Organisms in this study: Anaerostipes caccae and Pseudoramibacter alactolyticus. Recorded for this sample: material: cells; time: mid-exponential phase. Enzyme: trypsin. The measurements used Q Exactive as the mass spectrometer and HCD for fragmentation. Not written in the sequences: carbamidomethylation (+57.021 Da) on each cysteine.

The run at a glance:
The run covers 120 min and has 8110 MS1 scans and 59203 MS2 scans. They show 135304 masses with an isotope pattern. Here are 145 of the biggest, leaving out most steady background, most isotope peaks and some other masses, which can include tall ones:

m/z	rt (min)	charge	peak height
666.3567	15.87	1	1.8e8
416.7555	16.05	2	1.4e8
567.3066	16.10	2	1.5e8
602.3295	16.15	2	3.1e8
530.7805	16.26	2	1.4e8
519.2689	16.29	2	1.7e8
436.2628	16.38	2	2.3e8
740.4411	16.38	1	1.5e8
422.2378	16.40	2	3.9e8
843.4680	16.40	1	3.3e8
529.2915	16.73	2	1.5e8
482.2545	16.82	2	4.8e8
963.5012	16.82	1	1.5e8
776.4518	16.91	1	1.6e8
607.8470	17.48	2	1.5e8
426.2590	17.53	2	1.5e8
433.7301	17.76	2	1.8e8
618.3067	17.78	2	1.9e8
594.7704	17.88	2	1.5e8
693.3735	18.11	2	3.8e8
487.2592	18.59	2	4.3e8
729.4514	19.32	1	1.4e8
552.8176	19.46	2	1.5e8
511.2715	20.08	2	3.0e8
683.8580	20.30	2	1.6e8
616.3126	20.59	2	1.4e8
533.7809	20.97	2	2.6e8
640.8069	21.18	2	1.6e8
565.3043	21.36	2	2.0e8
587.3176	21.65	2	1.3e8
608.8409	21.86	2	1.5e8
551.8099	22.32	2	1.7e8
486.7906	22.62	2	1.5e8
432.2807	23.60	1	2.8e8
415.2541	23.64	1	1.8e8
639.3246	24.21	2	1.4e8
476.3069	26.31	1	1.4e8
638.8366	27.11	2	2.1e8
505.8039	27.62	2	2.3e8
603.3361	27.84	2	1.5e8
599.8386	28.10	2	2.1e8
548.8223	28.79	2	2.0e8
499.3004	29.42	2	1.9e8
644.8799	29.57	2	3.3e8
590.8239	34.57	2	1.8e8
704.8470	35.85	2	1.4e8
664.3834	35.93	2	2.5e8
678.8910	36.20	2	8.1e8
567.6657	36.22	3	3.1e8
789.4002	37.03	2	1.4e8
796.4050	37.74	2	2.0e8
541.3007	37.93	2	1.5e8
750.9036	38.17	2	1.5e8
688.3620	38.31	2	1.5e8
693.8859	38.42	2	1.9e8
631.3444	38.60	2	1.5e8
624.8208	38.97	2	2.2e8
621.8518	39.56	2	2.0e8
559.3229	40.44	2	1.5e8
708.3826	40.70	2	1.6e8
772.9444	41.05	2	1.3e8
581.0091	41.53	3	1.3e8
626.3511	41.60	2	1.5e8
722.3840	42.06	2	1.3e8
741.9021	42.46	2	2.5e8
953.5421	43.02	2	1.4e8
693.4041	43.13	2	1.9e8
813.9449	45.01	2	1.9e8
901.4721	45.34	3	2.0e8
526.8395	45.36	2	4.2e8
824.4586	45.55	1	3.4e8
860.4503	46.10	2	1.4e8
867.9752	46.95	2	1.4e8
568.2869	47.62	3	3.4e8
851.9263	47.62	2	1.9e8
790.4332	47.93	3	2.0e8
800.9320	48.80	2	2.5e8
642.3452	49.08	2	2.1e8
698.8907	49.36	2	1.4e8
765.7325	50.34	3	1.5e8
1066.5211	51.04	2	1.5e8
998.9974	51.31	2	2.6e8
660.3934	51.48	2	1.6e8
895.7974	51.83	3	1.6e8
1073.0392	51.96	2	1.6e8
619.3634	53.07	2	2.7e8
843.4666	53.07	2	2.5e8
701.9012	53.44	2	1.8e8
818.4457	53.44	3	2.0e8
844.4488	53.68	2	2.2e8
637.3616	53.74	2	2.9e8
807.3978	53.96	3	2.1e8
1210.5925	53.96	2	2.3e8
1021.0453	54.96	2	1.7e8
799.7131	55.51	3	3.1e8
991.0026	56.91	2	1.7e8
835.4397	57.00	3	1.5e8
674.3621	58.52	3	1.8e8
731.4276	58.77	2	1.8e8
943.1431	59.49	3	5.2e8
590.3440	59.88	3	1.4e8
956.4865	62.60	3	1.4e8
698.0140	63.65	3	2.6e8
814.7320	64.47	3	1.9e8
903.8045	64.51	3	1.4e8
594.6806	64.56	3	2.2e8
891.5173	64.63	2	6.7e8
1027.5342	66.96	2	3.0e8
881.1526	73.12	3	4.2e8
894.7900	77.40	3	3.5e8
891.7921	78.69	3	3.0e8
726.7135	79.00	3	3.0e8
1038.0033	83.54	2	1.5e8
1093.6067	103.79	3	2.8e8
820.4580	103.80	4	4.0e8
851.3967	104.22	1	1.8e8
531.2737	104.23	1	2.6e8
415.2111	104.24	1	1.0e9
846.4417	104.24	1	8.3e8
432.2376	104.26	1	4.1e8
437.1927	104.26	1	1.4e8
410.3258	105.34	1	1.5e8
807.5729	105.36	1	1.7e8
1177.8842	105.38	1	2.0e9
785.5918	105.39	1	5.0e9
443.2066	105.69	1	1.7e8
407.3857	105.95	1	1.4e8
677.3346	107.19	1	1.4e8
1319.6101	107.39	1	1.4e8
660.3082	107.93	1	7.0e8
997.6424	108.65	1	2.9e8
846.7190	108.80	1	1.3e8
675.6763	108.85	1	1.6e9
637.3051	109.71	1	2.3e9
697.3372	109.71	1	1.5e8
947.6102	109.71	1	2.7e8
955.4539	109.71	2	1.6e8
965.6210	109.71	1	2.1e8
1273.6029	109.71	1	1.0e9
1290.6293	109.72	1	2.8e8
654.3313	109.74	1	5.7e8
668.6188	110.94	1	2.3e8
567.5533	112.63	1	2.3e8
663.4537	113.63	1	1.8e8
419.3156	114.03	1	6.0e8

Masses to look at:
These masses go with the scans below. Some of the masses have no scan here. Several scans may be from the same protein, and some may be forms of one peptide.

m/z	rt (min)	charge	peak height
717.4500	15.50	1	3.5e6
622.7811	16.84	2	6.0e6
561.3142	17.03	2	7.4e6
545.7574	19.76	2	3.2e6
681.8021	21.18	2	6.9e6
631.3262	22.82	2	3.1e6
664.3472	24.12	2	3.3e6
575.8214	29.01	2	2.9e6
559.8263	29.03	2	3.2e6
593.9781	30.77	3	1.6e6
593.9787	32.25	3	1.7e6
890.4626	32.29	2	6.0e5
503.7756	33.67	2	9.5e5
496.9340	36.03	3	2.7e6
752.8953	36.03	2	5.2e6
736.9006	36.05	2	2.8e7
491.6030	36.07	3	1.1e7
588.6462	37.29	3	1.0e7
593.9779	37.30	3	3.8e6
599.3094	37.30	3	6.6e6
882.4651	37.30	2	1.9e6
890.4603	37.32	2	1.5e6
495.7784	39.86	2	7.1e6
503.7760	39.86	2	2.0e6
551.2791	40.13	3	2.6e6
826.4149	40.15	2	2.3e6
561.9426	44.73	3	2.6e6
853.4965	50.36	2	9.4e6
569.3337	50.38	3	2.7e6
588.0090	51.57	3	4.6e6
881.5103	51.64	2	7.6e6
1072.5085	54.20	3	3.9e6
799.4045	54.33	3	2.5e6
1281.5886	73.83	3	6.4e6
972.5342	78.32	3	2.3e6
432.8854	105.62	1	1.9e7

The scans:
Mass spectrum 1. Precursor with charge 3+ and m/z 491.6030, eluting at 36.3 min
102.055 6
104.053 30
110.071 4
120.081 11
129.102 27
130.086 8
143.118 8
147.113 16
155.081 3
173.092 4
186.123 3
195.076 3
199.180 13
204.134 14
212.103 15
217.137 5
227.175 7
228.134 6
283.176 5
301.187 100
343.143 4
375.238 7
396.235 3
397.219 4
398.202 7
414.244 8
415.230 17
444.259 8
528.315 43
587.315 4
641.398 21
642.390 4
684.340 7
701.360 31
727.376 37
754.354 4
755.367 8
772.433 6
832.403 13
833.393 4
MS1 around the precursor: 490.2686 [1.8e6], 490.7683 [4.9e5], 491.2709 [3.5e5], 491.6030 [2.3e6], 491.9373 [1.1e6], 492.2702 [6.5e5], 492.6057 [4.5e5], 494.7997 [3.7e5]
Possible peptides:
  KVFDPNMILNPGK: near certain
From: Putative glycolate oxidase, subunit GlcD (HMP0721_1530, E6MHP5)
Marked peaks:
mz,ion
104.05,imm M
120.08,imm F
129.10,y1-H2O
130.09,y1-NH3
147.11,y1
155.08,int PG
186.12,y2-H2O
199.18,int IL-CO
204.13,y2
212.10,int PN
227.18,int IL
228.13,int LN
283.18,y3-H2O
301.19,y3
343.14,int PNM
375.24,b3
397.22,y4-H2O
398.20,y4-NH3
415.23,y4
528.32,y5
587.32,b5
641.40,y6
684.34,b6-NH3
701.36,b6
772.43,y7
832.40,b7

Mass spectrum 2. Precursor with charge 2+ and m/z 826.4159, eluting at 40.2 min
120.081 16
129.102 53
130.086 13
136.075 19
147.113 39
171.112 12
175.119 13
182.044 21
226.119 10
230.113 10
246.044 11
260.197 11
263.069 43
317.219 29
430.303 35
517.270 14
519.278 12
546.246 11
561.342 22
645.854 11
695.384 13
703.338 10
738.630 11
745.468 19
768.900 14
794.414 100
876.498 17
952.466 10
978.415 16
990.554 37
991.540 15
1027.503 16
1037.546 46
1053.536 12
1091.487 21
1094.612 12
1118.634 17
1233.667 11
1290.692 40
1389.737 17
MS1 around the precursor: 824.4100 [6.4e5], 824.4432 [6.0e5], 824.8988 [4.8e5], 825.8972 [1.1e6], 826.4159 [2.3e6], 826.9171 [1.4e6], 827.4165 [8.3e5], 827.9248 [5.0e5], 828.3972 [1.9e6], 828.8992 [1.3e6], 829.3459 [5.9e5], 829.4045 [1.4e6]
Possible peptides:
  DM[Oxidation]VGDKNMALMLGIK: near certain
From: Putative glycolate oxidase, subunit GlcD (HMP0721_1530, E6MHP5)
Marked peaks:
mz,ion
129.10,y1-H2O
130.09,y1-NH3
147.11,y1
171.11,int LG
260.20,y2
263.07,b2
317.22,y3
430.30,y4
546.25,b10^2
561.34,y5
645.85,y12^2
695.38,y13^2
745.47,y7
768.90,y14^2
794.41,parent-CH4SO^2
876.50,y8
990.55,y9
1091.49,b10
1118.63,y10
1233.67,y11
1290.69,y12

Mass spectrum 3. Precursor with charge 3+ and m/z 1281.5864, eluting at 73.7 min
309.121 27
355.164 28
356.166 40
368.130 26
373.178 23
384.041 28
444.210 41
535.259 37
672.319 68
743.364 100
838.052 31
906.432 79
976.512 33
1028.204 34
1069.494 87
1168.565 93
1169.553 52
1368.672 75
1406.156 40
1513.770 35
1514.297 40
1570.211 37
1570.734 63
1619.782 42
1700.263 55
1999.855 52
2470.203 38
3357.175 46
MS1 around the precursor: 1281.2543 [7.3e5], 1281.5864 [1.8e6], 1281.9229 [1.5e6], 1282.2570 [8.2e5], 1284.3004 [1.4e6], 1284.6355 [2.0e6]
Possible peptides:
  SGLDACVDTIEN[Deamidated]VAHFISANEDDSIVYYAHCISR: toss-up
  SGLDACVDTIENVAHFISAN[Deamidated]EDDSIVYYAHCISR: long shot
  SGLDACVDTIENVAHFISANEDDSIVYYAHCISR via the M+1 peak: long shot
The 1 Da shift has two readings: isotope or deamidation.
From: BMC domain protein (HMP0721_1632, E6MI99)
Marked peaks (first sequence):
mz,ion
355.16,b4-H2O
373.18,b4
444.21,b5
535.26,y4
672.32,y5
743.36,y6
906.43,y7
1069.49,y8
1168.57,y9
1368.67,y11
1406.16,y24^2
1570.73,y27^2
1700.26,y29^2
1999.86,y17

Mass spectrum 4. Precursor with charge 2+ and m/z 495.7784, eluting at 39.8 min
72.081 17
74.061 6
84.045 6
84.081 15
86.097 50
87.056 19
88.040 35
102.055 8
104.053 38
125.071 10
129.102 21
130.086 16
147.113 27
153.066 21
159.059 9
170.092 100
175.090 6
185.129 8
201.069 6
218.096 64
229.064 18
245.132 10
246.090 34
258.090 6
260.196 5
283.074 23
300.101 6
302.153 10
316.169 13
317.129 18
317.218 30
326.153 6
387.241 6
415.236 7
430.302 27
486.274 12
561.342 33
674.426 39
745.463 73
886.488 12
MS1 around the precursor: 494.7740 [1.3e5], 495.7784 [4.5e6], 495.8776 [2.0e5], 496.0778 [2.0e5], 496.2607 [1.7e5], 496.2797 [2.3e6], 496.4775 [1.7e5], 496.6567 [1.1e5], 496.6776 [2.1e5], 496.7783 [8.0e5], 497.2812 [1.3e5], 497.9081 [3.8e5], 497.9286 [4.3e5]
Compared with scan 2, this peptide measures about 661.27 Da lighter. Recurring here: that scan's y1, y2, y3, y4, y5 and y7.
Possible peptides:
  NMALMLGIK: near certain
From: Putative glycolate oxidase, subunit GlcD (HMP0721_1530, E6MHP5)
Marked peaks:
mz,ion
84.08,imm K-NH3
86.10,imm L/I
87.06,a1
104.05,imm M
129.10,y1-H2O
130.09,y1-NH3
147.11,y1
185.13,int AL
218.10,a2
229.06,b2-NH3
245.13,int LM
246.09,b2
260.20,y2
300.10,b3-NH3
302.15,int MLG
316.17,int MAL
317.13,b3
317.22,y3
415.24,int LMLG
430.30,y4
561.34,y5
674.43,y6
745.46,y7

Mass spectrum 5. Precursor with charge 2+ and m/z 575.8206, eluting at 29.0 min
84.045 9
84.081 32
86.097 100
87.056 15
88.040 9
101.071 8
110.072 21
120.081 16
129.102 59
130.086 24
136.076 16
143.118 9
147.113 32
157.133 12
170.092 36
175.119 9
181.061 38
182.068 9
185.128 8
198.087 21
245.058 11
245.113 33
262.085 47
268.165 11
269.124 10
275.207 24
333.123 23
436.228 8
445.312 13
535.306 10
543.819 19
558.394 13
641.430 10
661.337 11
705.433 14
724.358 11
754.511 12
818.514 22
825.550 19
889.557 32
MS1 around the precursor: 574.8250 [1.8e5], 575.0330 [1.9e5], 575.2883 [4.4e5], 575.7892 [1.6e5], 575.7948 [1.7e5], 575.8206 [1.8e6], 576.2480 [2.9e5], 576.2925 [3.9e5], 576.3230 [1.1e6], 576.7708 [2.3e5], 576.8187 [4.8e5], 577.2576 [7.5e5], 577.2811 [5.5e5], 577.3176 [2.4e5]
Possible peptides:
  NM[Oxidation]ALM[Oxidation]LGIKK: near certain
From: Putative glycolate oxidase, subunit GlcD (HMP0721_1530, E6MHP5)
Marked peaks:
mz,ion
84.08,imm K-NH3
86.10,imm L/I
87.06,a1
129.10,y1-H2O
130.09,y1-NH3
147.11,y1
157.13,int AL-CO
185.13,int AL
198.09,b2-CH4SO
245.06,b2-NH3
262.09,b2
269.12,b3-CH4SO
275.21,y2
333.12,b3
445.31,y4
543.82,parent-CH4SO^2
558.39,y5
641.43,y6-CH4SO
705.43,y6
818.51,y7
825.55,y8-CH4SO
889.56,y8

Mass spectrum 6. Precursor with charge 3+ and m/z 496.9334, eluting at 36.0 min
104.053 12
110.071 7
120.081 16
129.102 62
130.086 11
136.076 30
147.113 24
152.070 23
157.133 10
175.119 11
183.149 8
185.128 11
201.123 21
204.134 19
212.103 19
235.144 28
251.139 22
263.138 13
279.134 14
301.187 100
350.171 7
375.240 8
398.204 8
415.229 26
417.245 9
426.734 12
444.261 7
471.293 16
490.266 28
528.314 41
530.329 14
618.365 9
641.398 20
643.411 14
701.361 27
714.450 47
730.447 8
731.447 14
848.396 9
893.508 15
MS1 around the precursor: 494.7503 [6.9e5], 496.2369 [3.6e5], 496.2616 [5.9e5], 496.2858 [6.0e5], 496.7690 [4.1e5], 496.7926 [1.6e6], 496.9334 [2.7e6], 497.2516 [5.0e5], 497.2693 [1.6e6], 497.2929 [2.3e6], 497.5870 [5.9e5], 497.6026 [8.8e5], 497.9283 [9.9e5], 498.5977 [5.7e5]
Against scan 1, this peptide measures about 15.99 Da heavier. The peaks in common include scan 1's b3, b6, y1, y2, y3, y4, y5 and y6. Shifted by that mass: that scan's b7 to 848.40.
Possible peptides:
  KVFDPNM[Oxidation]ILNPGK: near certain
From: Putative glycolate oxidase, subunit GlcD (HMP0721_1530, E6MHP5)
Marked peaks:
mz,ion
104.05,imm M
120.08,imm F
129.10,y1-H2O
130.09,y1-NH3
147.11,y1
204.13,y2
212.10,int PN
301.19,y3
375.24,b3
398.20,y4-NH3
415.23,y4
490.27,b4
528.31,y5
641.40,y6
701.36,b6
848.40,b7

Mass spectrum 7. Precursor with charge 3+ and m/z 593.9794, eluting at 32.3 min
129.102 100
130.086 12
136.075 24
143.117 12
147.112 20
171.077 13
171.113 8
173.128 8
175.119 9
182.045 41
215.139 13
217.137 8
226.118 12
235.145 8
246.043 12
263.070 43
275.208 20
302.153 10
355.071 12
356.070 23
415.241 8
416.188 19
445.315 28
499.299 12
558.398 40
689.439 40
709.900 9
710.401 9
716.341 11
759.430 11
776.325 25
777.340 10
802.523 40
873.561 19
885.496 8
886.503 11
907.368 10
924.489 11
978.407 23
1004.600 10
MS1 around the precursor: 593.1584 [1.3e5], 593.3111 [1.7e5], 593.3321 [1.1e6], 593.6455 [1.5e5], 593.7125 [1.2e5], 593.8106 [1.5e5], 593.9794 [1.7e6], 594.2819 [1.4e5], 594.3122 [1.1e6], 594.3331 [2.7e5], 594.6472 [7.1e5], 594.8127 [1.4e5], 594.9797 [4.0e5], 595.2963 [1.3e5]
Compared with scan 2, the neutral mass is about 128.10 Da heavier. Recurring here: that scan's b2 and y1. Shifted by that mass: that scan's y3 to 445.32 (y4 here), y4 to 558.40 (y5 here), y5 to 689.44 (y6 here), y7 to 873.56 (y8 here), y8 to 1004.60 (y9 here).
Possible peptides:
  DM[Oxidation]VGDKNMALMLGIKK: near certain
From: Putative glycolate oxidase, subunit GlcD (HMP0721_1530, E6MHP5)
Marked peaks:
mz,ion
129.10,y1-H2O
130.09,y1-NH3
143.12,int LG-CO
147.11,y1
171.11,int LG
263.07,b2
275.21,y2
302.15,int MLG
415.24,int LMLG
445.32,y4
558.40,y5
689.44,y6
709.90,y13^2
710.40,y13^2 13C
759.43,y14^2
776.33,b7
802.52,y7
873.56,y8
907.37,b8
978.41,b9
1004.60,y9

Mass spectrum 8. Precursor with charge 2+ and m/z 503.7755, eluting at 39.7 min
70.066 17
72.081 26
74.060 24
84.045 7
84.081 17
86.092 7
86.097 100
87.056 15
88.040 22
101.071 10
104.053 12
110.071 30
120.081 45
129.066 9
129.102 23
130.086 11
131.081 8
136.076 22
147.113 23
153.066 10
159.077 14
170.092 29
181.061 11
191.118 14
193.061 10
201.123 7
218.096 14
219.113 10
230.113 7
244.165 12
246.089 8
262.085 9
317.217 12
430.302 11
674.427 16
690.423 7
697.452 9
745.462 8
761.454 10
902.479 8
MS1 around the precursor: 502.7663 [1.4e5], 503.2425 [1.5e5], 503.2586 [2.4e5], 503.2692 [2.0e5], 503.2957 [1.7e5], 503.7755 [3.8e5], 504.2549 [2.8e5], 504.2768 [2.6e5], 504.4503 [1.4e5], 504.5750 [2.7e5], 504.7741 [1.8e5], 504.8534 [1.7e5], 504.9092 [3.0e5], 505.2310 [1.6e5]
Relative to scan 4, this peptide measures about 15.99 Da heavier. The peaks in common include that scan's b2, y1, y3 and y4. Shifted by that mass: scan 4's y6 to 690.42, y7 to 761.45.
Possible peptides:
  NMALM[Oxidation]LGIK: toss-up
  NM[Oxidation]ALMLGIK: long shot
These differ only in where the modification sits.
From: Putative glycolate oxidase, subunit GlcD (HMP0721_1530, E6MHP5)
Marked peaks (first sequence):
mz,ion
84.08,imm K-NH3
86.10,imm L/I
87.06,a1
104.05,imm M
129.10,y1-H2O
130.09,y1-NH3
147.11,y1
218.10,a2
246.09,b2
317.22,y3
430.30,y4
690.42,y6
761.45,y7

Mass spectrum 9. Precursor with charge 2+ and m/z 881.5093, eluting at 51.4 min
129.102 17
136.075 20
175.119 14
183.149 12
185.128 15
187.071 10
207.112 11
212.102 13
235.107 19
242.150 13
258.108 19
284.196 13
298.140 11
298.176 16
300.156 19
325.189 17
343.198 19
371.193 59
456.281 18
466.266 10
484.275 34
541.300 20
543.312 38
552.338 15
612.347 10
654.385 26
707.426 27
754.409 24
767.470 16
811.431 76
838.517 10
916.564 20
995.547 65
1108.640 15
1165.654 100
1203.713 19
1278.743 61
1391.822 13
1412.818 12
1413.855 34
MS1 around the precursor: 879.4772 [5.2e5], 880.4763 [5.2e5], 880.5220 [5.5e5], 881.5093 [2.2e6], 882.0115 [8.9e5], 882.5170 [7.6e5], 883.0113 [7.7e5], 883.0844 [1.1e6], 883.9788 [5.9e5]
Possible peptides:
  LAGEIIGILAGPNPAEVK: near certain
From: BMC domain protein (HMP0721_1632, E6MI99)
Marked peaks:
mz,ion
129.10,y1-H2O
185.13,b2
187.07,int GE
212.10,int PN
242.15,b3
258.11,int AGE
284.20,int IIG
298.14,int PAE
300.16,int GEI
343.20,a4
371.19,b4
456.28,a5
466.27,b5-H2O
484.28,b5
543.31,y5
654.39,b7
754.41,y7
767.47,b8
811.43,y8
995.55,y10
1108.64,y11
1165.65,y12
1278.74,y13
1391.82,y14

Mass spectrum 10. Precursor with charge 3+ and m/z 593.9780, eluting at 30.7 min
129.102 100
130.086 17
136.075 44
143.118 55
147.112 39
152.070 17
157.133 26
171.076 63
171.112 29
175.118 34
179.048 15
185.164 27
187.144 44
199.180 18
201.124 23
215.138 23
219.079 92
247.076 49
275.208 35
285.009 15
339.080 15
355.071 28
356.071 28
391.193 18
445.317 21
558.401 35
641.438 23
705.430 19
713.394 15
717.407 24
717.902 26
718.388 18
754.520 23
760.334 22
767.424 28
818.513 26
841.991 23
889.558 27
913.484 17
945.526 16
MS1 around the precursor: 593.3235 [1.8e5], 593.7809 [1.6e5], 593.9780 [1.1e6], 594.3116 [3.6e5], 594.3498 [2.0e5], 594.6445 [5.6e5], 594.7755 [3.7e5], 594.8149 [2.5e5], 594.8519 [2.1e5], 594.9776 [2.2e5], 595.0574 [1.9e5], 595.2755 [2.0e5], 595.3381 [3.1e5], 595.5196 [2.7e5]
Same precursor as scan 7, but 2 min earlier. A modification may sit on another residue here, which would move the fragments between the two sites. Shared peaks include scan 7's y1, y2, y4 and y5.
Possible peptides:
  DMVGDKNMALM[Oxidation]LGIKK: near certain
From: Putative glycolate oxidase, subunit GlcD (HMP0721_1530, E6MHP5)
Marked peaks:
mz,ion
129.10,y1-H2O
130.09,y1-NH3
147.11,y1
219.08,a2
247.08,b2
275.21,y2
445.32,y4
558.40,y5
641.44,y6-CH4SO
705.43,y6
717.90,y13^2
754.52,y7-CH4SO
760.33,b7
767.42,y14^2
818.51,y7
889.56,y8

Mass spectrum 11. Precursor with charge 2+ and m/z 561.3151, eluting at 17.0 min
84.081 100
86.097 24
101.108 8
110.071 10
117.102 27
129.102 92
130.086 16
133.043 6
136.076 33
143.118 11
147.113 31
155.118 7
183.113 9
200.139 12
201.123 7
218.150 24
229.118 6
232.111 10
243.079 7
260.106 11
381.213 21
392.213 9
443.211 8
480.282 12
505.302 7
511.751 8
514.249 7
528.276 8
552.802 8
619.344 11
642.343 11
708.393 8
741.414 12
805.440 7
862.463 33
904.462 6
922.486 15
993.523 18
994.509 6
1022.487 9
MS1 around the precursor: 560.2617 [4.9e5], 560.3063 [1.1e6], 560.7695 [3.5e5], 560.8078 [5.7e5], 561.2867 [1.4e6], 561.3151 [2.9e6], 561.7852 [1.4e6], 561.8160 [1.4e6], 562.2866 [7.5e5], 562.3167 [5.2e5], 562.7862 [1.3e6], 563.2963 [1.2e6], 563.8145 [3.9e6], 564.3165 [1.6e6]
Possible peptides:
  KADVEVVYAK: near certain
From: BMC domain protein (HMP0721_1632, E6MI99)
Marked peaks:
mz,ion
84.08,imm K-NH3
101.11,a1
129.10,y1-H2O
130.09,y1-NH3
136.08,imm Y
147.11,y1
183.11,b2-NH3
200.14,b2
201.12,y2-NH3
218.15,y2
381.21,y3
443.21,int DVEV
480.28,y4
552.80,parent-NH3^2
642.34,b6
708.39,y6
741.41,b7
922.49,y8
993.52,y9

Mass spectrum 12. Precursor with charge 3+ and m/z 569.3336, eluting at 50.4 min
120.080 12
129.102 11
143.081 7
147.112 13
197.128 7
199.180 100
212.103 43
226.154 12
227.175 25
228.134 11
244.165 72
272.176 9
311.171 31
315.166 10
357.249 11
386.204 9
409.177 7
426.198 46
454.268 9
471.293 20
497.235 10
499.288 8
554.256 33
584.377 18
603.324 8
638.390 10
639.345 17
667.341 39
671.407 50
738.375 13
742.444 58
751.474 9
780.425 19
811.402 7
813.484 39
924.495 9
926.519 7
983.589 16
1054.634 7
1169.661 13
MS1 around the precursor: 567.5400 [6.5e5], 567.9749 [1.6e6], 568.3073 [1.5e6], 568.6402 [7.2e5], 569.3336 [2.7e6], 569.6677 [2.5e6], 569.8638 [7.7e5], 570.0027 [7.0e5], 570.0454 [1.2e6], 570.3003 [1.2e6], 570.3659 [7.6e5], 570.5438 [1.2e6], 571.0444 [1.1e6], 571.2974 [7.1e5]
Possible peptides:
  IIPNVDAGLAASLNLPK: near certain
From: BMC domain protein (HMP0721_1632, E6MI99)
Marked peaks:
mz,ion
129.10,y1-H2O
143.08,int AA
147.11,y1
199.18,a2
212.10,int PN
226.15,y2-H2O
227.18,b2
228.13,int LN
244.17,y2
311.17,int PNV
315.17,int SLN
357.25,y3
386.20,int ASLN
426.20,int PNVD
454.27,y4-NH3
471.29,y4
497.24,int PNVDA
554.26,int PNVDAG
584.38,y5
671.41,y6
742.44,y7
780.43,b8
813.48,y8
983.59,y10
1054.63,y11
1169.66,y12

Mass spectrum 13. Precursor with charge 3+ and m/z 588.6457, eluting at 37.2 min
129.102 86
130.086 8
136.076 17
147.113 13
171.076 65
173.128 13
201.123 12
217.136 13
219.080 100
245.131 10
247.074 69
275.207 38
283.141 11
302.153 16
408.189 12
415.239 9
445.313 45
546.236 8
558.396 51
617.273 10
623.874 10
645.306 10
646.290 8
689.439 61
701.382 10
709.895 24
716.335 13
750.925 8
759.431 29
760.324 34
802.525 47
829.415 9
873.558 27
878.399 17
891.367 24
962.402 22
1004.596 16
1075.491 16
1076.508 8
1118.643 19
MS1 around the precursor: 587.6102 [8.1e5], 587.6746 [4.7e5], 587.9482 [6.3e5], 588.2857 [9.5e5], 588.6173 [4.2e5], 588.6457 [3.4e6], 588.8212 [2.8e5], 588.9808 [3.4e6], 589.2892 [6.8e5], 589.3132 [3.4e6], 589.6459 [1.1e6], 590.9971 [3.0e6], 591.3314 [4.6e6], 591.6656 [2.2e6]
Compared with scan 10, this peptide measures about 16.00 Da lighter. Shared peaks include that scan's b2, b7, y1, y2, y4 and y5. Shifted by that mass, divided by the ion's charge: scan 10's y6 to 689.44, y7 to 802.53, y8 to 873.56, y13^2 to 709.90, y14^2 to 759.43.
Possible peptides:
  DMVGDKNMALMLGIKK: near certain
From: Putative glycolate oxidase, subunit GlcD (HMP0721_1530, E6MHP5)
Marked peaks:
mz,ion
129.10,y1-H2O
130.09,y1-NH3
147.11,y1
217.14,int LM-CO
219.08,a2
245.13,int LM
247.07,b2
275.21,y2
302.15,int MLG
415.24,int LMLG
445.31,y4
558.40,y5
623.87,y11^2
646.29,b6
689.44,y6
701.38,y13-NH3^2
709.90,y13^2
750.93,y14-NH3^2
759.43,y14^2
760.32,b7
802.53,y7
873.56,y8
891.37,b8
962.40,b9
1004.60,y9
1075.49,b10
1118.64,y10

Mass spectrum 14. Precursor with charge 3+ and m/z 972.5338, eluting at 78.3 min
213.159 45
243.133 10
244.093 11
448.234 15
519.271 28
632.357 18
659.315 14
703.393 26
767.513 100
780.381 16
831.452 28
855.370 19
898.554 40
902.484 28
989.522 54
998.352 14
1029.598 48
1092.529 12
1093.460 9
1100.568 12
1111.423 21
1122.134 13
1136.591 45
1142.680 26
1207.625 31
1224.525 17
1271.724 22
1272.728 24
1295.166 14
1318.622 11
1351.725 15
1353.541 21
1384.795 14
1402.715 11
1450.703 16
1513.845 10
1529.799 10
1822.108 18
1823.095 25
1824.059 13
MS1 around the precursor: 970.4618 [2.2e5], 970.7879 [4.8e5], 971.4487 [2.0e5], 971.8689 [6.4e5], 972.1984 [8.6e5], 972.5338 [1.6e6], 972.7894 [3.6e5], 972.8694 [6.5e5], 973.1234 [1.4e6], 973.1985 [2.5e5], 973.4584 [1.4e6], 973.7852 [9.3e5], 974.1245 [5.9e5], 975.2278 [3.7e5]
Possible peptides:
  VLIGECPADHPLVQ[Deamidated]IELMMPILGIVR via the M+1 peak: likely
  VLIGECPADHPLVQIELMMPILGIVR via the M+2 peak: long shot
The 1 Da shift has two readings: isotope or deamidation.
From: Aldehyde dehydrogenase (NAD) family protein (HMP0721_1973, E6MIY8)
Marked peaks (first sequence):
mz,ion
213.16,b2
767.51,y7
898.55,y8
1029.60,y9
1092.53,b10
1122.13,y20^2
1142.68,y10
1271.72,y11
1272.73,y11 13C
1295.17,y23^2
1351.73,y24^2
1384.80,y12
1513.85,y13

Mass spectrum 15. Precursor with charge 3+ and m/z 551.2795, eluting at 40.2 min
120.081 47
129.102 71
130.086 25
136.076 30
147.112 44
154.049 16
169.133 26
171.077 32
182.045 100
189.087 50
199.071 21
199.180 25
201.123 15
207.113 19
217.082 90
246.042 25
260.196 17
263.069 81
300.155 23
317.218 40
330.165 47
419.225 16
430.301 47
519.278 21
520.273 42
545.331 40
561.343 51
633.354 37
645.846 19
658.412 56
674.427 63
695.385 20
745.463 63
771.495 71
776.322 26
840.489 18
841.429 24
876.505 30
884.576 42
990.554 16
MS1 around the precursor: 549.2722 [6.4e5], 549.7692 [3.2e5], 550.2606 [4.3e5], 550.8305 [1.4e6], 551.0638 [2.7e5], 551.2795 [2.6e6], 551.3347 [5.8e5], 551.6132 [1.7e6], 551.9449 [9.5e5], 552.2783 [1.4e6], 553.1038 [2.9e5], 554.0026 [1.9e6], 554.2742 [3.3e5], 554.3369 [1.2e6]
The same neutral mass as scan 2, in a different charge state and at about the same time. Recurring here: that scan's y3, y4, y5, y7, y8, y9, y12^2 and y13^2.
Possible peptides:
  DM[Oxidation]VGDKNMALMLGIK: near certain
From: Putative glycolate oxidase, subunit GlcD (HMP0721_1530, E6MHP5)
Marked peaks:
mz,ion
129.10,y1-H2O
130.09,y1-NH3
147.11,y1
199.07,b2-CH4SO
260.20,y2
263.07,b2
317.22,y3
430.30,y4
561.34,y5
645.85,y12^2
674.43,y6
695.39,y13^2
745.46,y7
776.32,b7
876.51,y8
990.55,y9

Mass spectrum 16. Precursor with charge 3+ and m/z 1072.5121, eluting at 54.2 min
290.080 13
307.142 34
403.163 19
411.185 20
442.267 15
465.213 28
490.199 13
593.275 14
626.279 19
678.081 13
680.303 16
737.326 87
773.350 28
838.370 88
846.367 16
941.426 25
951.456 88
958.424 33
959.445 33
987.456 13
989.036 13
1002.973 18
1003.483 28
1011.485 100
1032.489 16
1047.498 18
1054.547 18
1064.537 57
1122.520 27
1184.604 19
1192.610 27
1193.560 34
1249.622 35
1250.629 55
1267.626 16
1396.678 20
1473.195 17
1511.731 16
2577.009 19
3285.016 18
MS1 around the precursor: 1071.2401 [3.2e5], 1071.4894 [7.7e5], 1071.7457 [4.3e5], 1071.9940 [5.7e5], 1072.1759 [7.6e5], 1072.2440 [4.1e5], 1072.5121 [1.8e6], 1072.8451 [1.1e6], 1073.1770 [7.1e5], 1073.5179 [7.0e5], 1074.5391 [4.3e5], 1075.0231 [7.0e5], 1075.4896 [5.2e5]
Possible peptides:
  AADVSLCELYAPPSETNFGGALLTGSQSACK via the M+1 peak: near certain
From: BMC domain protein (HMP0721_1632, E6MI99)
Marked peaks:
mz,ion
290.08,int CE
307.14,y2
403.16,int LCE
411.19,int PPSE
465.21,y4
490.20,int SLCE
593.28,y5
626.28,int PPSETN
680.30,y6
737.33,y7
838.37,y8
846.37,b8
941.43,b9-H2O
951.46,y9
959.45,b9
1002.97,y20-NH3^2
1003.48,y20-NH3^2 13C
1011.49,y20^2
1047.50,y10-NH3
1064.54,y10
1122.52,b10
1192.61,y12
1193.56,b11
1249.62,y13
1250.63,y13 13C
1396.68,y14

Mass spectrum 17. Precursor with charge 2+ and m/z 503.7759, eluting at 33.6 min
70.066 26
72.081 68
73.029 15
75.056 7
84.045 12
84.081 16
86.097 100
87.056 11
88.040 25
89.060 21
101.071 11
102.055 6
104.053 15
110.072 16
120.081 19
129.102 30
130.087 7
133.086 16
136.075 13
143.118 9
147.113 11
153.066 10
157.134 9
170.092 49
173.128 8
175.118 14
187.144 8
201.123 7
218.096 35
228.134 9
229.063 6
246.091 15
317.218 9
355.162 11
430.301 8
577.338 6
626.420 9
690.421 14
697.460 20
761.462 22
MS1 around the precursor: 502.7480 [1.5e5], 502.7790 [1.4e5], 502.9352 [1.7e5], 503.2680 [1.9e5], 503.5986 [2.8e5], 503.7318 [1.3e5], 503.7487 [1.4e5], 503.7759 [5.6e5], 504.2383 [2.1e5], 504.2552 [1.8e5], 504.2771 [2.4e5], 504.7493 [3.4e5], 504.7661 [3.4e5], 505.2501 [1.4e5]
Compared with scan 4, this peptide measures about 16.00 Da heavier. Shared peaks include scan 4's b2, y1, y3 and y4. Shifted by that mass: that scan's y5 to 577.34, y6 to 690.42, y7 to 761.46.
Possible peptides:
  NMALM[Oxidation]LGIK: near certain
From: Putative glycolate oxidase, subunit GlcD (HMP0721_1530, E6MHP5)
Marked peaks:
mz,ion
84.08,imm K-NH3
86.10,imm L/I
87.06,a1
104.05,imm M
129.10,y1-H2O
130.09,y1-NH3
147.11,y1
218.10,a2
229.06,b2-NH3
246.09,b2
317.22,y3
430.30,y4
577.34,y5
626.42,y6-CH4SO
690.42,y6
697.46,y7-CH4SO
761.46,y7

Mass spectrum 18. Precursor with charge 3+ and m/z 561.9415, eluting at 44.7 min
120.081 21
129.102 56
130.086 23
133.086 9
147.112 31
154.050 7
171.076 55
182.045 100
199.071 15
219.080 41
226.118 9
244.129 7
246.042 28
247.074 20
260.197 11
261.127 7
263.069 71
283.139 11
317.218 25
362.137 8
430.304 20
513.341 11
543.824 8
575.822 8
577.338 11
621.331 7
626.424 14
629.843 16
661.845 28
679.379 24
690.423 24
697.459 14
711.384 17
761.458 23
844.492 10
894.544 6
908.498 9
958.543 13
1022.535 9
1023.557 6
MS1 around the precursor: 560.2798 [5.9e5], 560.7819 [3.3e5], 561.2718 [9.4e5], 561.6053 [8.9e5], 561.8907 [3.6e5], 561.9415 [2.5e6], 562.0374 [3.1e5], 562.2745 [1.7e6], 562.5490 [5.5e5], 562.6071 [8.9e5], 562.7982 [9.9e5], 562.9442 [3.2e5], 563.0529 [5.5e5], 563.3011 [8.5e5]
Relative to scan 2, the neutral mass is about 31.99 Da heavier. Recurring here: that scan's b2, y1, y2, y3 and y4. Moved by the same mass, divided by the ion's charge: scan 2's y8 to 908.50, y9 to 1022.54, y12^2 to 661.85, y13^2 to 711.38.
Possible peptides:
  DM[Oxidation]VGDKNMALM[Dioxidation]LGIK: toss-up
  DM[Oxidation]VGDKNM[Dioxidation]ALMLGIK: long shot
These differ only in where the modification sits.
From: Putative glycolate oxidase, subunit GlcD (HMP0721_1530, E6MHP5)
Marked peaks (first sequence):
mz,ion
129.10,y1-H2O
130.09,y1-NH3
147.11,y1
199.07,b2-CH4SO
260.20,y2
263.07,b2
317.22,y3
362.14,b3
430.30,y4
575.82,y10^2
661.85,y12^2
711.38,y13^2
908.50,y8
1022.54,y9

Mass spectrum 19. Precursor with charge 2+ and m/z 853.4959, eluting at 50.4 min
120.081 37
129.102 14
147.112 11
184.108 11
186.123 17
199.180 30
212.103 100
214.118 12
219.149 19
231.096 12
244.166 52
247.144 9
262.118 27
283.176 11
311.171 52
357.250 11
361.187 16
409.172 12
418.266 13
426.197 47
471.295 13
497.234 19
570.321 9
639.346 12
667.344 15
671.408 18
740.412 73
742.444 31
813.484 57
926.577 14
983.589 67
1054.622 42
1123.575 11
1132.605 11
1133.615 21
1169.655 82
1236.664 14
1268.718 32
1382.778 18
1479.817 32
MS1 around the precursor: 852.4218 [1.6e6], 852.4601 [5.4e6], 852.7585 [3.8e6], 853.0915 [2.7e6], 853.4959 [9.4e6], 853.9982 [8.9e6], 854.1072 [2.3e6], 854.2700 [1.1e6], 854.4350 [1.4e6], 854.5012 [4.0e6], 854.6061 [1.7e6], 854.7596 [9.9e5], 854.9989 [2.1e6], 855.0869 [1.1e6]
The same neutral mass as scan 12, at another charge and at about the same time. Shared peaks include that scan's y3, y4, y6, y7, y8, y10, y11 and y12.
Possible peptides:
  IIPNVDAGLAASLNLPK: near certain
From: BMC domain protein (HMP0721_1632, E6MI99)
Marked peaks:
mz,ion
129.10,y1-H2O
147.11,y1
184.11,int PN-CO
186.12,int NV-CO
199.18,a2
212.10,int PN
214.12,int NV
244.17,y2
311.17,int PNV
357.25,y3
426.20,int PNVD
471.30,y4
497.23,int PNVDA
671.41,y6
740.41,y15^2
742.44,y7
813.48,y8
983.59,y10
1054.62,y11
1169.66,y12
1268.72,y13
1382.78,y14
1479.82,y15

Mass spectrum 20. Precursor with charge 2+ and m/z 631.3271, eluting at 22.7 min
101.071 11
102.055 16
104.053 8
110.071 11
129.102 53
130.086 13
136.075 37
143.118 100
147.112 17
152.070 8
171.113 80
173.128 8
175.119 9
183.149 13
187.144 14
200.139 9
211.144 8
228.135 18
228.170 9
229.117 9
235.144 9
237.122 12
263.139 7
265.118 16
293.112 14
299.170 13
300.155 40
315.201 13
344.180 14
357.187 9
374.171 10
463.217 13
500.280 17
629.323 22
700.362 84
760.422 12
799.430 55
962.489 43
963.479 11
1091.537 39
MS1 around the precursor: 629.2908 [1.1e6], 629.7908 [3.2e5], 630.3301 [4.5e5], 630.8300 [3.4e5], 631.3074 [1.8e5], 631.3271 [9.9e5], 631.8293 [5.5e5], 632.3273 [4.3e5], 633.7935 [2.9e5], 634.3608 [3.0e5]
Possible peptides:
  AVEYVAERPID: near certain
From: BMC domain protein (HMP0721_1632, E6MI99)
Marked peaks:
mz,ion
102.06,imm E
136.08,imm Y
143.12,a2
171.11,b2
183.15,int PI-CO
211.14,int PI
229.12,y2-H2O
235.14,int YV-CO
263.14,int YV
265.12,int EY-CO
293.11,int EY
300.16,b3
344.18,y3
357.19,int AER
463.22,b4
500.28,y4
629.32,y5
700.36,y6
799.43,y7
962.49,y8
1091.54,y9

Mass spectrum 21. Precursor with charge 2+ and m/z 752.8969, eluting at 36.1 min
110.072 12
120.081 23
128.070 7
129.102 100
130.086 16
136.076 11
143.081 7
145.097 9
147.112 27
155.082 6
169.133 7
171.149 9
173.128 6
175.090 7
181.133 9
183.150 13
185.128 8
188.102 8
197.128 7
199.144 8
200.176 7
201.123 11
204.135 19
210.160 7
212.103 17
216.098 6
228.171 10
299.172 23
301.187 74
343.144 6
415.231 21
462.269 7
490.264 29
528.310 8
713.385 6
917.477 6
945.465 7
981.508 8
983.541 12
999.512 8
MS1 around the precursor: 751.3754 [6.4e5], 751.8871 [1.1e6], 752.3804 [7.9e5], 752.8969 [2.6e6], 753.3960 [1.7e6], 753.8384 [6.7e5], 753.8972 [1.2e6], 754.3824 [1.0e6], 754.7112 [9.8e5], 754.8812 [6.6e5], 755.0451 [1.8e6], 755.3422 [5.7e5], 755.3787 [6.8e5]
Against scan 6, the neutral mass is about 16.00 Da heavier. The peaks in common include that scan's b4, y1, y2, y3, y4 and y5.
Possible peptides:
  KVFDP[Oxidation]NM[Oxidation]ILNPGK: likely
From: Putative glycolate oxidase, subunit GlcD (HMP0721_1530, E6MHP5), if the peptide is right
Marked peaks:
mz,ion
120.08,imm F
129.10,y1-H2O
130.09,y1-NH3
147.11,y1
155.08,int PG
200.18,a2
204.14,y2
210.16,b2-H2O
212.10,int NP
228.17,b2
301.19,y3
415.23,y4
462.27,a4
490.26,b4
528.31,y5

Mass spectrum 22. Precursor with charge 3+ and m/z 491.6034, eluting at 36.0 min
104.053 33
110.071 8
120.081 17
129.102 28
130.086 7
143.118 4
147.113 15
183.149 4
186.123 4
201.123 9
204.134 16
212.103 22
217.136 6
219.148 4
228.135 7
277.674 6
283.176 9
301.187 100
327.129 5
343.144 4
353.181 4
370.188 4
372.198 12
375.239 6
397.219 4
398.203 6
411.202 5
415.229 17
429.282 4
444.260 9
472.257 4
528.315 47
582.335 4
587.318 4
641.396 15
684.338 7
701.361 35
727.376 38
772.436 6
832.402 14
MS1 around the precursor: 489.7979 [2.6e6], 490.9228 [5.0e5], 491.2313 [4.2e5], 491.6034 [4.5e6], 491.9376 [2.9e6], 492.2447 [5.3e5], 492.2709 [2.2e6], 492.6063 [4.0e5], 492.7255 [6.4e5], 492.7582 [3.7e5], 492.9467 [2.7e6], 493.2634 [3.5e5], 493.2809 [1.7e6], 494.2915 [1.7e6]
Same precursor as scan 1 and at about the same time. Recurring here: scan 1's b7, y1, y2, y3, y4, y5, y6 and y7.
Possible peptides:
  KVFDPNMILNPGK: near certain
From: Putative glycolate oxidase, subunit GlcD (HMP0721_1530, E6MHP5)
Marked peaks:
mz,ion
104.05,imm M
120.08,imm F
129.10,y1-H2O
130.09,y1-NH3
147.11,y1
186.12,y2-H2O
204.13,y2
212.10,int PN
228.14,int LN
283.18,y3-H2O
301.19,y3
327.13,int DPN
343.14,int PNM
375.24,b3
397.22,y4-H2O
398.20,y4-NH3
415.23,y4
472.26,b4-H2O
528.32,y5
587.32,b5
641.40,y6
684.34,b6-NH3
701.36,b6
772.44,y7
832.40,b7

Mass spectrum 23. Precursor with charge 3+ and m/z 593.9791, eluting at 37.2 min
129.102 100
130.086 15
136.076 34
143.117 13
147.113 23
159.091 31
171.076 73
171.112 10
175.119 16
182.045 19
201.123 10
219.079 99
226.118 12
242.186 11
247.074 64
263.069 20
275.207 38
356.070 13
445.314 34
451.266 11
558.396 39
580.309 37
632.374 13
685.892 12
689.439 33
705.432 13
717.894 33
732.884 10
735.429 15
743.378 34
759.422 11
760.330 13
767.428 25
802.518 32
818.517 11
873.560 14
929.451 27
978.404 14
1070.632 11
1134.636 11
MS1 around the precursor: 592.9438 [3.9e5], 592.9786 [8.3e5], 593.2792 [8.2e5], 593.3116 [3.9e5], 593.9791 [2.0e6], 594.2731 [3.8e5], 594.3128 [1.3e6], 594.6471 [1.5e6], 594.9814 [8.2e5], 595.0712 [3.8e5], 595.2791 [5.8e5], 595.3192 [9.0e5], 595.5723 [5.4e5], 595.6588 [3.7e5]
Same precursor as scan 7, but 5 min later. A modification may sit on another residue here, which would move the fragments between the two sites. The peaks in common include scan 7's b9, y1, y2, y4, y5, y6, y7 and y8.
Possible peptides:
  DMVGDKNM[Oxidation]ALMLGIKK: near certain
From: Putative glycolate oxidase, subunit GlcD (HMP0721_1530, E6MHP5)
Marked peaks:
mz,ion
129.10,y1-H2O
130.09,y1-NH3
143.12,int LG-CO
147.11,y1
171.11,int LG
219.08,a2
242.19,int IK
247.07,b2
275.21,y2
445.31,y4
558.40,y5
685.89,y13-CH4SO^2
689.44,y6
717.89,y13^2
735.43,y14-CH4SO^2
760.33,b7
767.43,y14^2
802.52,y7
873.56,y8
978.40,b9
1070.63,y10-CH4SO
1134.64,y10

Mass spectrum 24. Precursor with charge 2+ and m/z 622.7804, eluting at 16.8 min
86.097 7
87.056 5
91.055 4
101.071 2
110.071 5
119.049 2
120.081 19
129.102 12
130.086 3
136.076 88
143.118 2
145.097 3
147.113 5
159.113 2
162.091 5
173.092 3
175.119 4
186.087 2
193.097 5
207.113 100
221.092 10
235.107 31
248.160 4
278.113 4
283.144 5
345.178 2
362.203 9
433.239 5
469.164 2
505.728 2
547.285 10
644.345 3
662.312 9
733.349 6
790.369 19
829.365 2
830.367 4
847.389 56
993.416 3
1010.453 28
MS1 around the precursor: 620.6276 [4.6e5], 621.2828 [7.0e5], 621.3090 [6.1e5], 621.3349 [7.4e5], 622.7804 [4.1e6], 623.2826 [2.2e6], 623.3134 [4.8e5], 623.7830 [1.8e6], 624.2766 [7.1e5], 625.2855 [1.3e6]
Possible peptides:
  SFYGGADNANTK: near certain
From: BMC domain protein (HMP0721_1632, E6MI99)
Marked peaks:
mz,ion
87.06,imm N
120.08,imm F
129.10,y1-H2O
130.09,y1-NH3
136.08,imm Y
147.11,y1
186.09,int NA
193.10,int YG-CO
207.11,a2
221.09,int YG
235.11,b2
248.16,y2
278.11,int YGG
345.18,y3-NH3
362.20,y3
433.24,y4
505.73,y10^2
547.29,y5
662.31,y6
733.35,y7
790.37,y8
830.37,y9-NH3
847.39,y9
1010.45,y10

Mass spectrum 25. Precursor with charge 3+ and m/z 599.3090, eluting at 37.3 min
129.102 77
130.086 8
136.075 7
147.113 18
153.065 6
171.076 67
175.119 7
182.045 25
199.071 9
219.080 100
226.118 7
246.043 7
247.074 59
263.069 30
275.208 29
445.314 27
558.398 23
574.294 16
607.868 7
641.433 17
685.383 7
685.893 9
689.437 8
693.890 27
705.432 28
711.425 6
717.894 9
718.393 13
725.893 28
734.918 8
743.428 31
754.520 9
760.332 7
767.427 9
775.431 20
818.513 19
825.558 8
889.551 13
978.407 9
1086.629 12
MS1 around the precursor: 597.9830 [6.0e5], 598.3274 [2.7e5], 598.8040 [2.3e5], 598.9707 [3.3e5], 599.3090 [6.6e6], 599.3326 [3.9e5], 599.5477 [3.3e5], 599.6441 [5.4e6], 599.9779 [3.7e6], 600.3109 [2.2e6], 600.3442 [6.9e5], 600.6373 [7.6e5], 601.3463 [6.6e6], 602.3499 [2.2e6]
Relative to scan 7, this peptide measures about 15.99 Da heavier. Recurring here: scan 7's b9, y1, y2, y4 and y5. Shifted by that mass: that scan's y6 to 705.43, y7 to 818.51, y8 to 889.55.
Possible peptides:
  DMVGDKNM[Oxidation]ALM[Oxidation]LGIKK: likely
  DM[Oxidation]VGDKNMALM[Oxidation]LGIKK: long shot
These differ only in where the modification sits.
From: Putative glycolate oxidase, subunit GlcD (HMP0721_1530, E6MHP5)
Marked peaks (first sequence):
mz,ion
129.10,y1-H2O
130.09,y1-NH3
147.11,y1
219.08,a2
247.07,b2
275.21,y2
445.31,y4
558.40,y5
641.43,y6-CH4SO
693.89,y13-CH4SO^2
705.43,y6
725.89,y13^2
743.43,y14-CH4SO^2
754.52,y7-CH4SO
760.33,b7
775.43,y14^2
818.51,y7
825.56,y8-CH4SO
889.55,y8
978.41,b9
1086.63,y10-CH4SO

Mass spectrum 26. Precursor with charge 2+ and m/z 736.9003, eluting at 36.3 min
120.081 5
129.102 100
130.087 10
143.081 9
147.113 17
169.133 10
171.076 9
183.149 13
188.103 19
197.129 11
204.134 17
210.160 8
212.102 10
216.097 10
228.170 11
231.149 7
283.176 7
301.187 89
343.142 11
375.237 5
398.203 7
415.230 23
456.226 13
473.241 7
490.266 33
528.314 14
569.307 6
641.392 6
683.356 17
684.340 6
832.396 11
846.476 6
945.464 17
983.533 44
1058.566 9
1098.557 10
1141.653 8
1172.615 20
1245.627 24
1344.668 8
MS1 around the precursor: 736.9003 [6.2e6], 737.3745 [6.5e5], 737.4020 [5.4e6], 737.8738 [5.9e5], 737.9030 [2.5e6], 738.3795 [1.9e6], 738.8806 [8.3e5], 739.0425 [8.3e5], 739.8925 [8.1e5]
Same neutral mass as scan 1, at another charge and at about the same time. The peaks in common include scan 1's b3, b7, y1, y2, y3, y4, y5 and y6.
Possible peptides:
  KVFDPNMILNPGK: near certain
From: Putative glycolate oxidase, subunit GlcD (HMP0721_1530, E6MHP5)
Marked peaks:
mz,ion
120.08,imm F
129.10,y1-H2O
130.09,y1-NH3
147.11,y1
204.13,y2
210.16,b2-H2O
212.10,int PN
228.17,b2
283.18,y3-H2O
301.19,y3
343.14,int PNM
375.24,b3
398.20,y4-NH3
415.23,y4
456.23,int PNMI
473.24,b8^2
490.27,b4
528.31,y5
569.31,b5-H2O
641.39,y6
683.36,b6-H2O
684.34,b6-NH3
832.40,b7
983.53,y9
1058.57,b9
1098.56,y10
1172.62,b10
1245.63,y11

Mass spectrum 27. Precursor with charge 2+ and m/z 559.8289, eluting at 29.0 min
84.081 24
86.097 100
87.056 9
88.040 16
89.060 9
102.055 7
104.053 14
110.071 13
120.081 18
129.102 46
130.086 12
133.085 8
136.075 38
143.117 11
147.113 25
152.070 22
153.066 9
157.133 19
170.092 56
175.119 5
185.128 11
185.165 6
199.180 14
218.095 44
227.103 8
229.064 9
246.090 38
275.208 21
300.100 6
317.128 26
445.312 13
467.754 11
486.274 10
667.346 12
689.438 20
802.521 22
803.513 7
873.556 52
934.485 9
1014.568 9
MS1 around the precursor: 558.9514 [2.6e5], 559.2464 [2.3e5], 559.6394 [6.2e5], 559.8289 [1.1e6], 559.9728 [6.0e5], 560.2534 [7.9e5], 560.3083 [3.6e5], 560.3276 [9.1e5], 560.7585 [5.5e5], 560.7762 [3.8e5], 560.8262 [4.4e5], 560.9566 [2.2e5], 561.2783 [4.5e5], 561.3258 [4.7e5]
Relative to scan 5, this peptide measures about 31.98 Da lighter. The peaks in common include scan 5's y1, y2 and y4.
Possible peptides:
  NMALMLGIKK: very likely
From: Putative glycolate oxidase, subunit GlcD (HMP0721_1530, E6MHP5)
Marked peaks:
mz,ion
84.08,imm K-NH3
86.10,imm L/I
87.06,a1
104.05,imm M
129.10,y1-H2O
130.09,y1-NH3
147.11,y1
157.13,int AL-CO
185.13,int AL
218.10,a2
229.06,b2-NH3
246.09,b2
275.21,y2
300.10,b3-NH3
317.13,b3
445.31,y4
689.44,y6
802.52,y7
873.56,y8

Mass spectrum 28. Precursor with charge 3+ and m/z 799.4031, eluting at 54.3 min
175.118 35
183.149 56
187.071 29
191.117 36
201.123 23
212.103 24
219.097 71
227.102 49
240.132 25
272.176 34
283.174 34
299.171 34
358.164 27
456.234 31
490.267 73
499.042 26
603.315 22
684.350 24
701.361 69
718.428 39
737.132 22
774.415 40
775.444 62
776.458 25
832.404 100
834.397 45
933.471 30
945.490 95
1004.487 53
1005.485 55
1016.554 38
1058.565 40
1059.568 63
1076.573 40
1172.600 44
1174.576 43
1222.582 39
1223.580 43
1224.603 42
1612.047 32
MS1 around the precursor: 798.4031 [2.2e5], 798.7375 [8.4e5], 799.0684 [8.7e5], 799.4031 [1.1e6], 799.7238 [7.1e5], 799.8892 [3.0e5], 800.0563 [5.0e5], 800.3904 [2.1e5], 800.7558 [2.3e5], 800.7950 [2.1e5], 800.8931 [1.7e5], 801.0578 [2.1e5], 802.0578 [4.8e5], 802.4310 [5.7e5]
Possible peptides:
  KVFDPNMILNPGKVCFSLDAE via the M+2 peak: very likely
From: Putative glycolate oxidase, subunit GlcD (HMP0721_1530, E6MHP5)
Marked peaks:
mz,ion
219.10,y2
283.17,int PGK
490.27,b4
701.36,b6
832.40,b7
945.49,b8
1058.57,b9
1059.57,b9 13C
1172.60,b10
1222.58,y11
1223.58,y11 13C

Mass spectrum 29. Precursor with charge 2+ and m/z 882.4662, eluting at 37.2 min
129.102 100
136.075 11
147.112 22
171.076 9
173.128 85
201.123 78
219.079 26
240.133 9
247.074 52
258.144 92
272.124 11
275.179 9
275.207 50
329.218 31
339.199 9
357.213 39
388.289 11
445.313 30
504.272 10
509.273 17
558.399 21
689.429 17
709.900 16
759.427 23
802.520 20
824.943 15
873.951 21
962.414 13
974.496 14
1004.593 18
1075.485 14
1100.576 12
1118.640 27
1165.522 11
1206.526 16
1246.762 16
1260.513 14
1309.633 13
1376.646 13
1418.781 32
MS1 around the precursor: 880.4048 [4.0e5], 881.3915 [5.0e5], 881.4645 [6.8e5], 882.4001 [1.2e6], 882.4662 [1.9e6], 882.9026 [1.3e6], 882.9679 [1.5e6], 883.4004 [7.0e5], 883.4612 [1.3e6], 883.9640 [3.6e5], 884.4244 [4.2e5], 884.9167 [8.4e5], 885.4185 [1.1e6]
Same neutral mass as scan 13, at another charge and at about the same time. Recurring here: scan 13's y4, y5, y6, y7, y9, y10, y13^2 and y14^2.
Possible peptides:
  DMVGDKNMALMLGIKK: near certain
From: Putative glycolate oxidase, subunit GlcD (HMP0721_1530, E6MHP5)
Marked peaks:
mz,ion
129.10,y1-H2O
147.11,y1
219.08,a2
247.07,b2
272.12,int VGD
275.21,y2
388.29,y3
445.31,y4
558.40,y5
689.43,y6
709.90,y13^2
759.43,y14^2
802.52,y7
824.94,y15^2
873.95,parent-NH3^2
962.41,b9
1004.59,y9
1075.49,b10
1118.64,y10
1206.53,b11
1376.65,b13
1418.78,y13

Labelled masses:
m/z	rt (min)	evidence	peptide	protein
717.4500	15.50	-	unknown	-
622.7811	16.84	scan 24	SFYGGADNANTK	BMC domain protein (E6MI99)
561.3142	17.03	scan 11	KADVEVVYAK	BMC domain protein (E6MI99)
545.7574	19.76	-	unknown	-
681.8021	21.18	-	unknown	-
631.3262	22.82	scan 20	AVEYVAERPID	BMC domain protein (E6MI99)
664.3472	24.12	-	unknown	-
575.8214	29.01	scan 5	NM[Oxidation]ALM[Oxidation]LGIKK	Putative glycolate oxidase, subunit GlcD (E6MHP5)
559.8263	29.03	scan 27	NMALMLGIKK	Putative glycolate oxidase, subunit GlcD (E6MHP5)
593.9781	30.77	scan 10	DMVGDKNMALM[Oxidation]LGIKK	Putative glycolate oxidase, subunit GlcD (E6MHP5)
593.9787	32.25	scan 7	DM[Oxidation]VGDKNMALMLGIKK	Putative glycolate oxidase, subunit GlcD (E6MHP5)
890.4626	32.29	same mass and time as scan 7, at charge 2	DM[Oxidation]VGDKNMALMLGIKK	Putative glycolate oxidase, subunit GlcD (E6MHP5)
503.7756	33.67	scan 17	NMALM[Oxidation]LGIK	Putative glycolate oxidase, subunit GlcD (E6MHP5)
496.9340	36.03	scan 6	KVFDPNM[Oxidation]ILNPGK	Putative glycolate oxidase, subunit GlcD (E6MHP5)
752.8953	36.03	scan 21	KVFDP[Oxidation]NM[Oxidation]ILNPGK (uncertain)	Putative glycolate oxidase, subunit GlcD (E6MHP5), if the peptide is right
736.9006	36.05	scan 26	KVFDPNMILNPGK	Putative glycolate oxidase, subunit GlcD (E6MHP5)
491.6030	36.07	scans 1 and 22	KVFDPNMILNPGK	Putative glycolate oxidase, subunit GlcD (E6MHP5)
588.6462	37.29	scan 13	DMVGDKNMALMLGIKK	Putative glycolate oxidase, subunit GlcD (E6MHP5)
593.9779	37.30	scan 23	DMVGDKNM[Oxidation]ALMLGIKK	Putative glycolate oxidase, subunit GlcD (E6MHP5)
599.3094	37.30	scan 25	DMVGDKNM[Oxidation]ALM[Oxidation]LGIKK (site uncertain)	Putative glycolate oxidase, subunit GlcD (E6MHP5)
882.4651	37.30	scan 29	DMVGDKNMALMLGIKK	Putative glycolate oxidase, subunit GlcD (E6MHP5)
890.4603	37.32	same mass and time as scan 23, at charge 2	DMVGDKNM[Oxidation]ALMLGIKK	Putative glycolate oxidase, subunit GlcD (E6MHP5)
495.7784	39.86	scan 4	NMALMLGIK	Putative glycolate oxidase, subunit GlcD (E6MHP5)
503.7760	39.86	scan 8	NMALM[Oxidation]LGIK (site uncertain)	Putative glycolate oxidase, subunit GlcD (E6MHP5)
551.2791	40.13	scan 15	DM[Oxidation]VGDKNMALMLGIK	Putative glycolate oxidase, subunit GlcD (E6MHP5)
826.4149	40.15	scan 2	DM[Oxidation]VGDKNMALMLGIK	Putative glycolate oxidase, subunit GlcD (E6MHP5)
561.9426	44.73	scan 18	DM[Oxidation]VGDKNMALM[Dioxidation]LGIK (site uncertain)	Putative glycolate oxidase, subunit GlcD (E6MHP5)
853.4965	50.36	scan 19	IIPNVDAGLAASLNLPK	BMC domain protein (E6MI99)
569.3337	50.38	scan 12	IIPNVDAGLAASLNLPK	BMC domain protein (E6MI99)
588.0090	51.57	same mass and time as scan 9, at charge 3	LAGEIIGILAGPNPAEVK	BMC domain protein (E6MI99)
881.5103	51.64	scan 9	LAGEIIGILAGPNPAEVK	BMC domain protein (E6MI99)
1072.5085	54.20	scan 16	AADVSLCELYAPPSETNFGGALLTGSQSACK via the M+1 peak	BMC domain protein (E6MI99)
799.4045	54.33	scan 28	KVFDPNMILNPGKVCFSLDAE via the M+2 peak	Putative glycolate oxidase, subunit GlcD (E6MHP5)
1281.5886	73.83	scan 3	SGLDACVDTIEN[Deamidated]VAHFISANEDDSIVYYAHCISR (uncertain)	BMC domain protein (E6MI99)
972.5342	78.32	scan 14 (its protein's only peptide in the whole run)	VLIGECPADHPLVQ[Deamidated]IELMMPILGIVR via the M+1 peak (uncertain)	Aldehyde dehydrogenase (NAD) family protein (E6MIY8) (rests on one peptide)
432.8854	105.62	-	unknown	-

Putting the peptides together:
- Scans 1, 2, 4, 5, 6, 7, 8, 10, 13, 15, 17, 18, 22, 23, 25, 26, 27, 28 and 29: 6 peptides of Putative glycolate oxidase, subunit GlcD (HMP0721_1530, E6MHP5). These scans cover residues 443-478 of its 478 residues. Scan 21 may belong here too.
- Scans 3, 9, 11, 12, 16, 19, 20 and 24: 7 peptides of BMC domain protein (HMP0721_1632, E6MI99). These scans cover residues 15-31, 57-130, 167-197 and 206-216 of its 216 residues.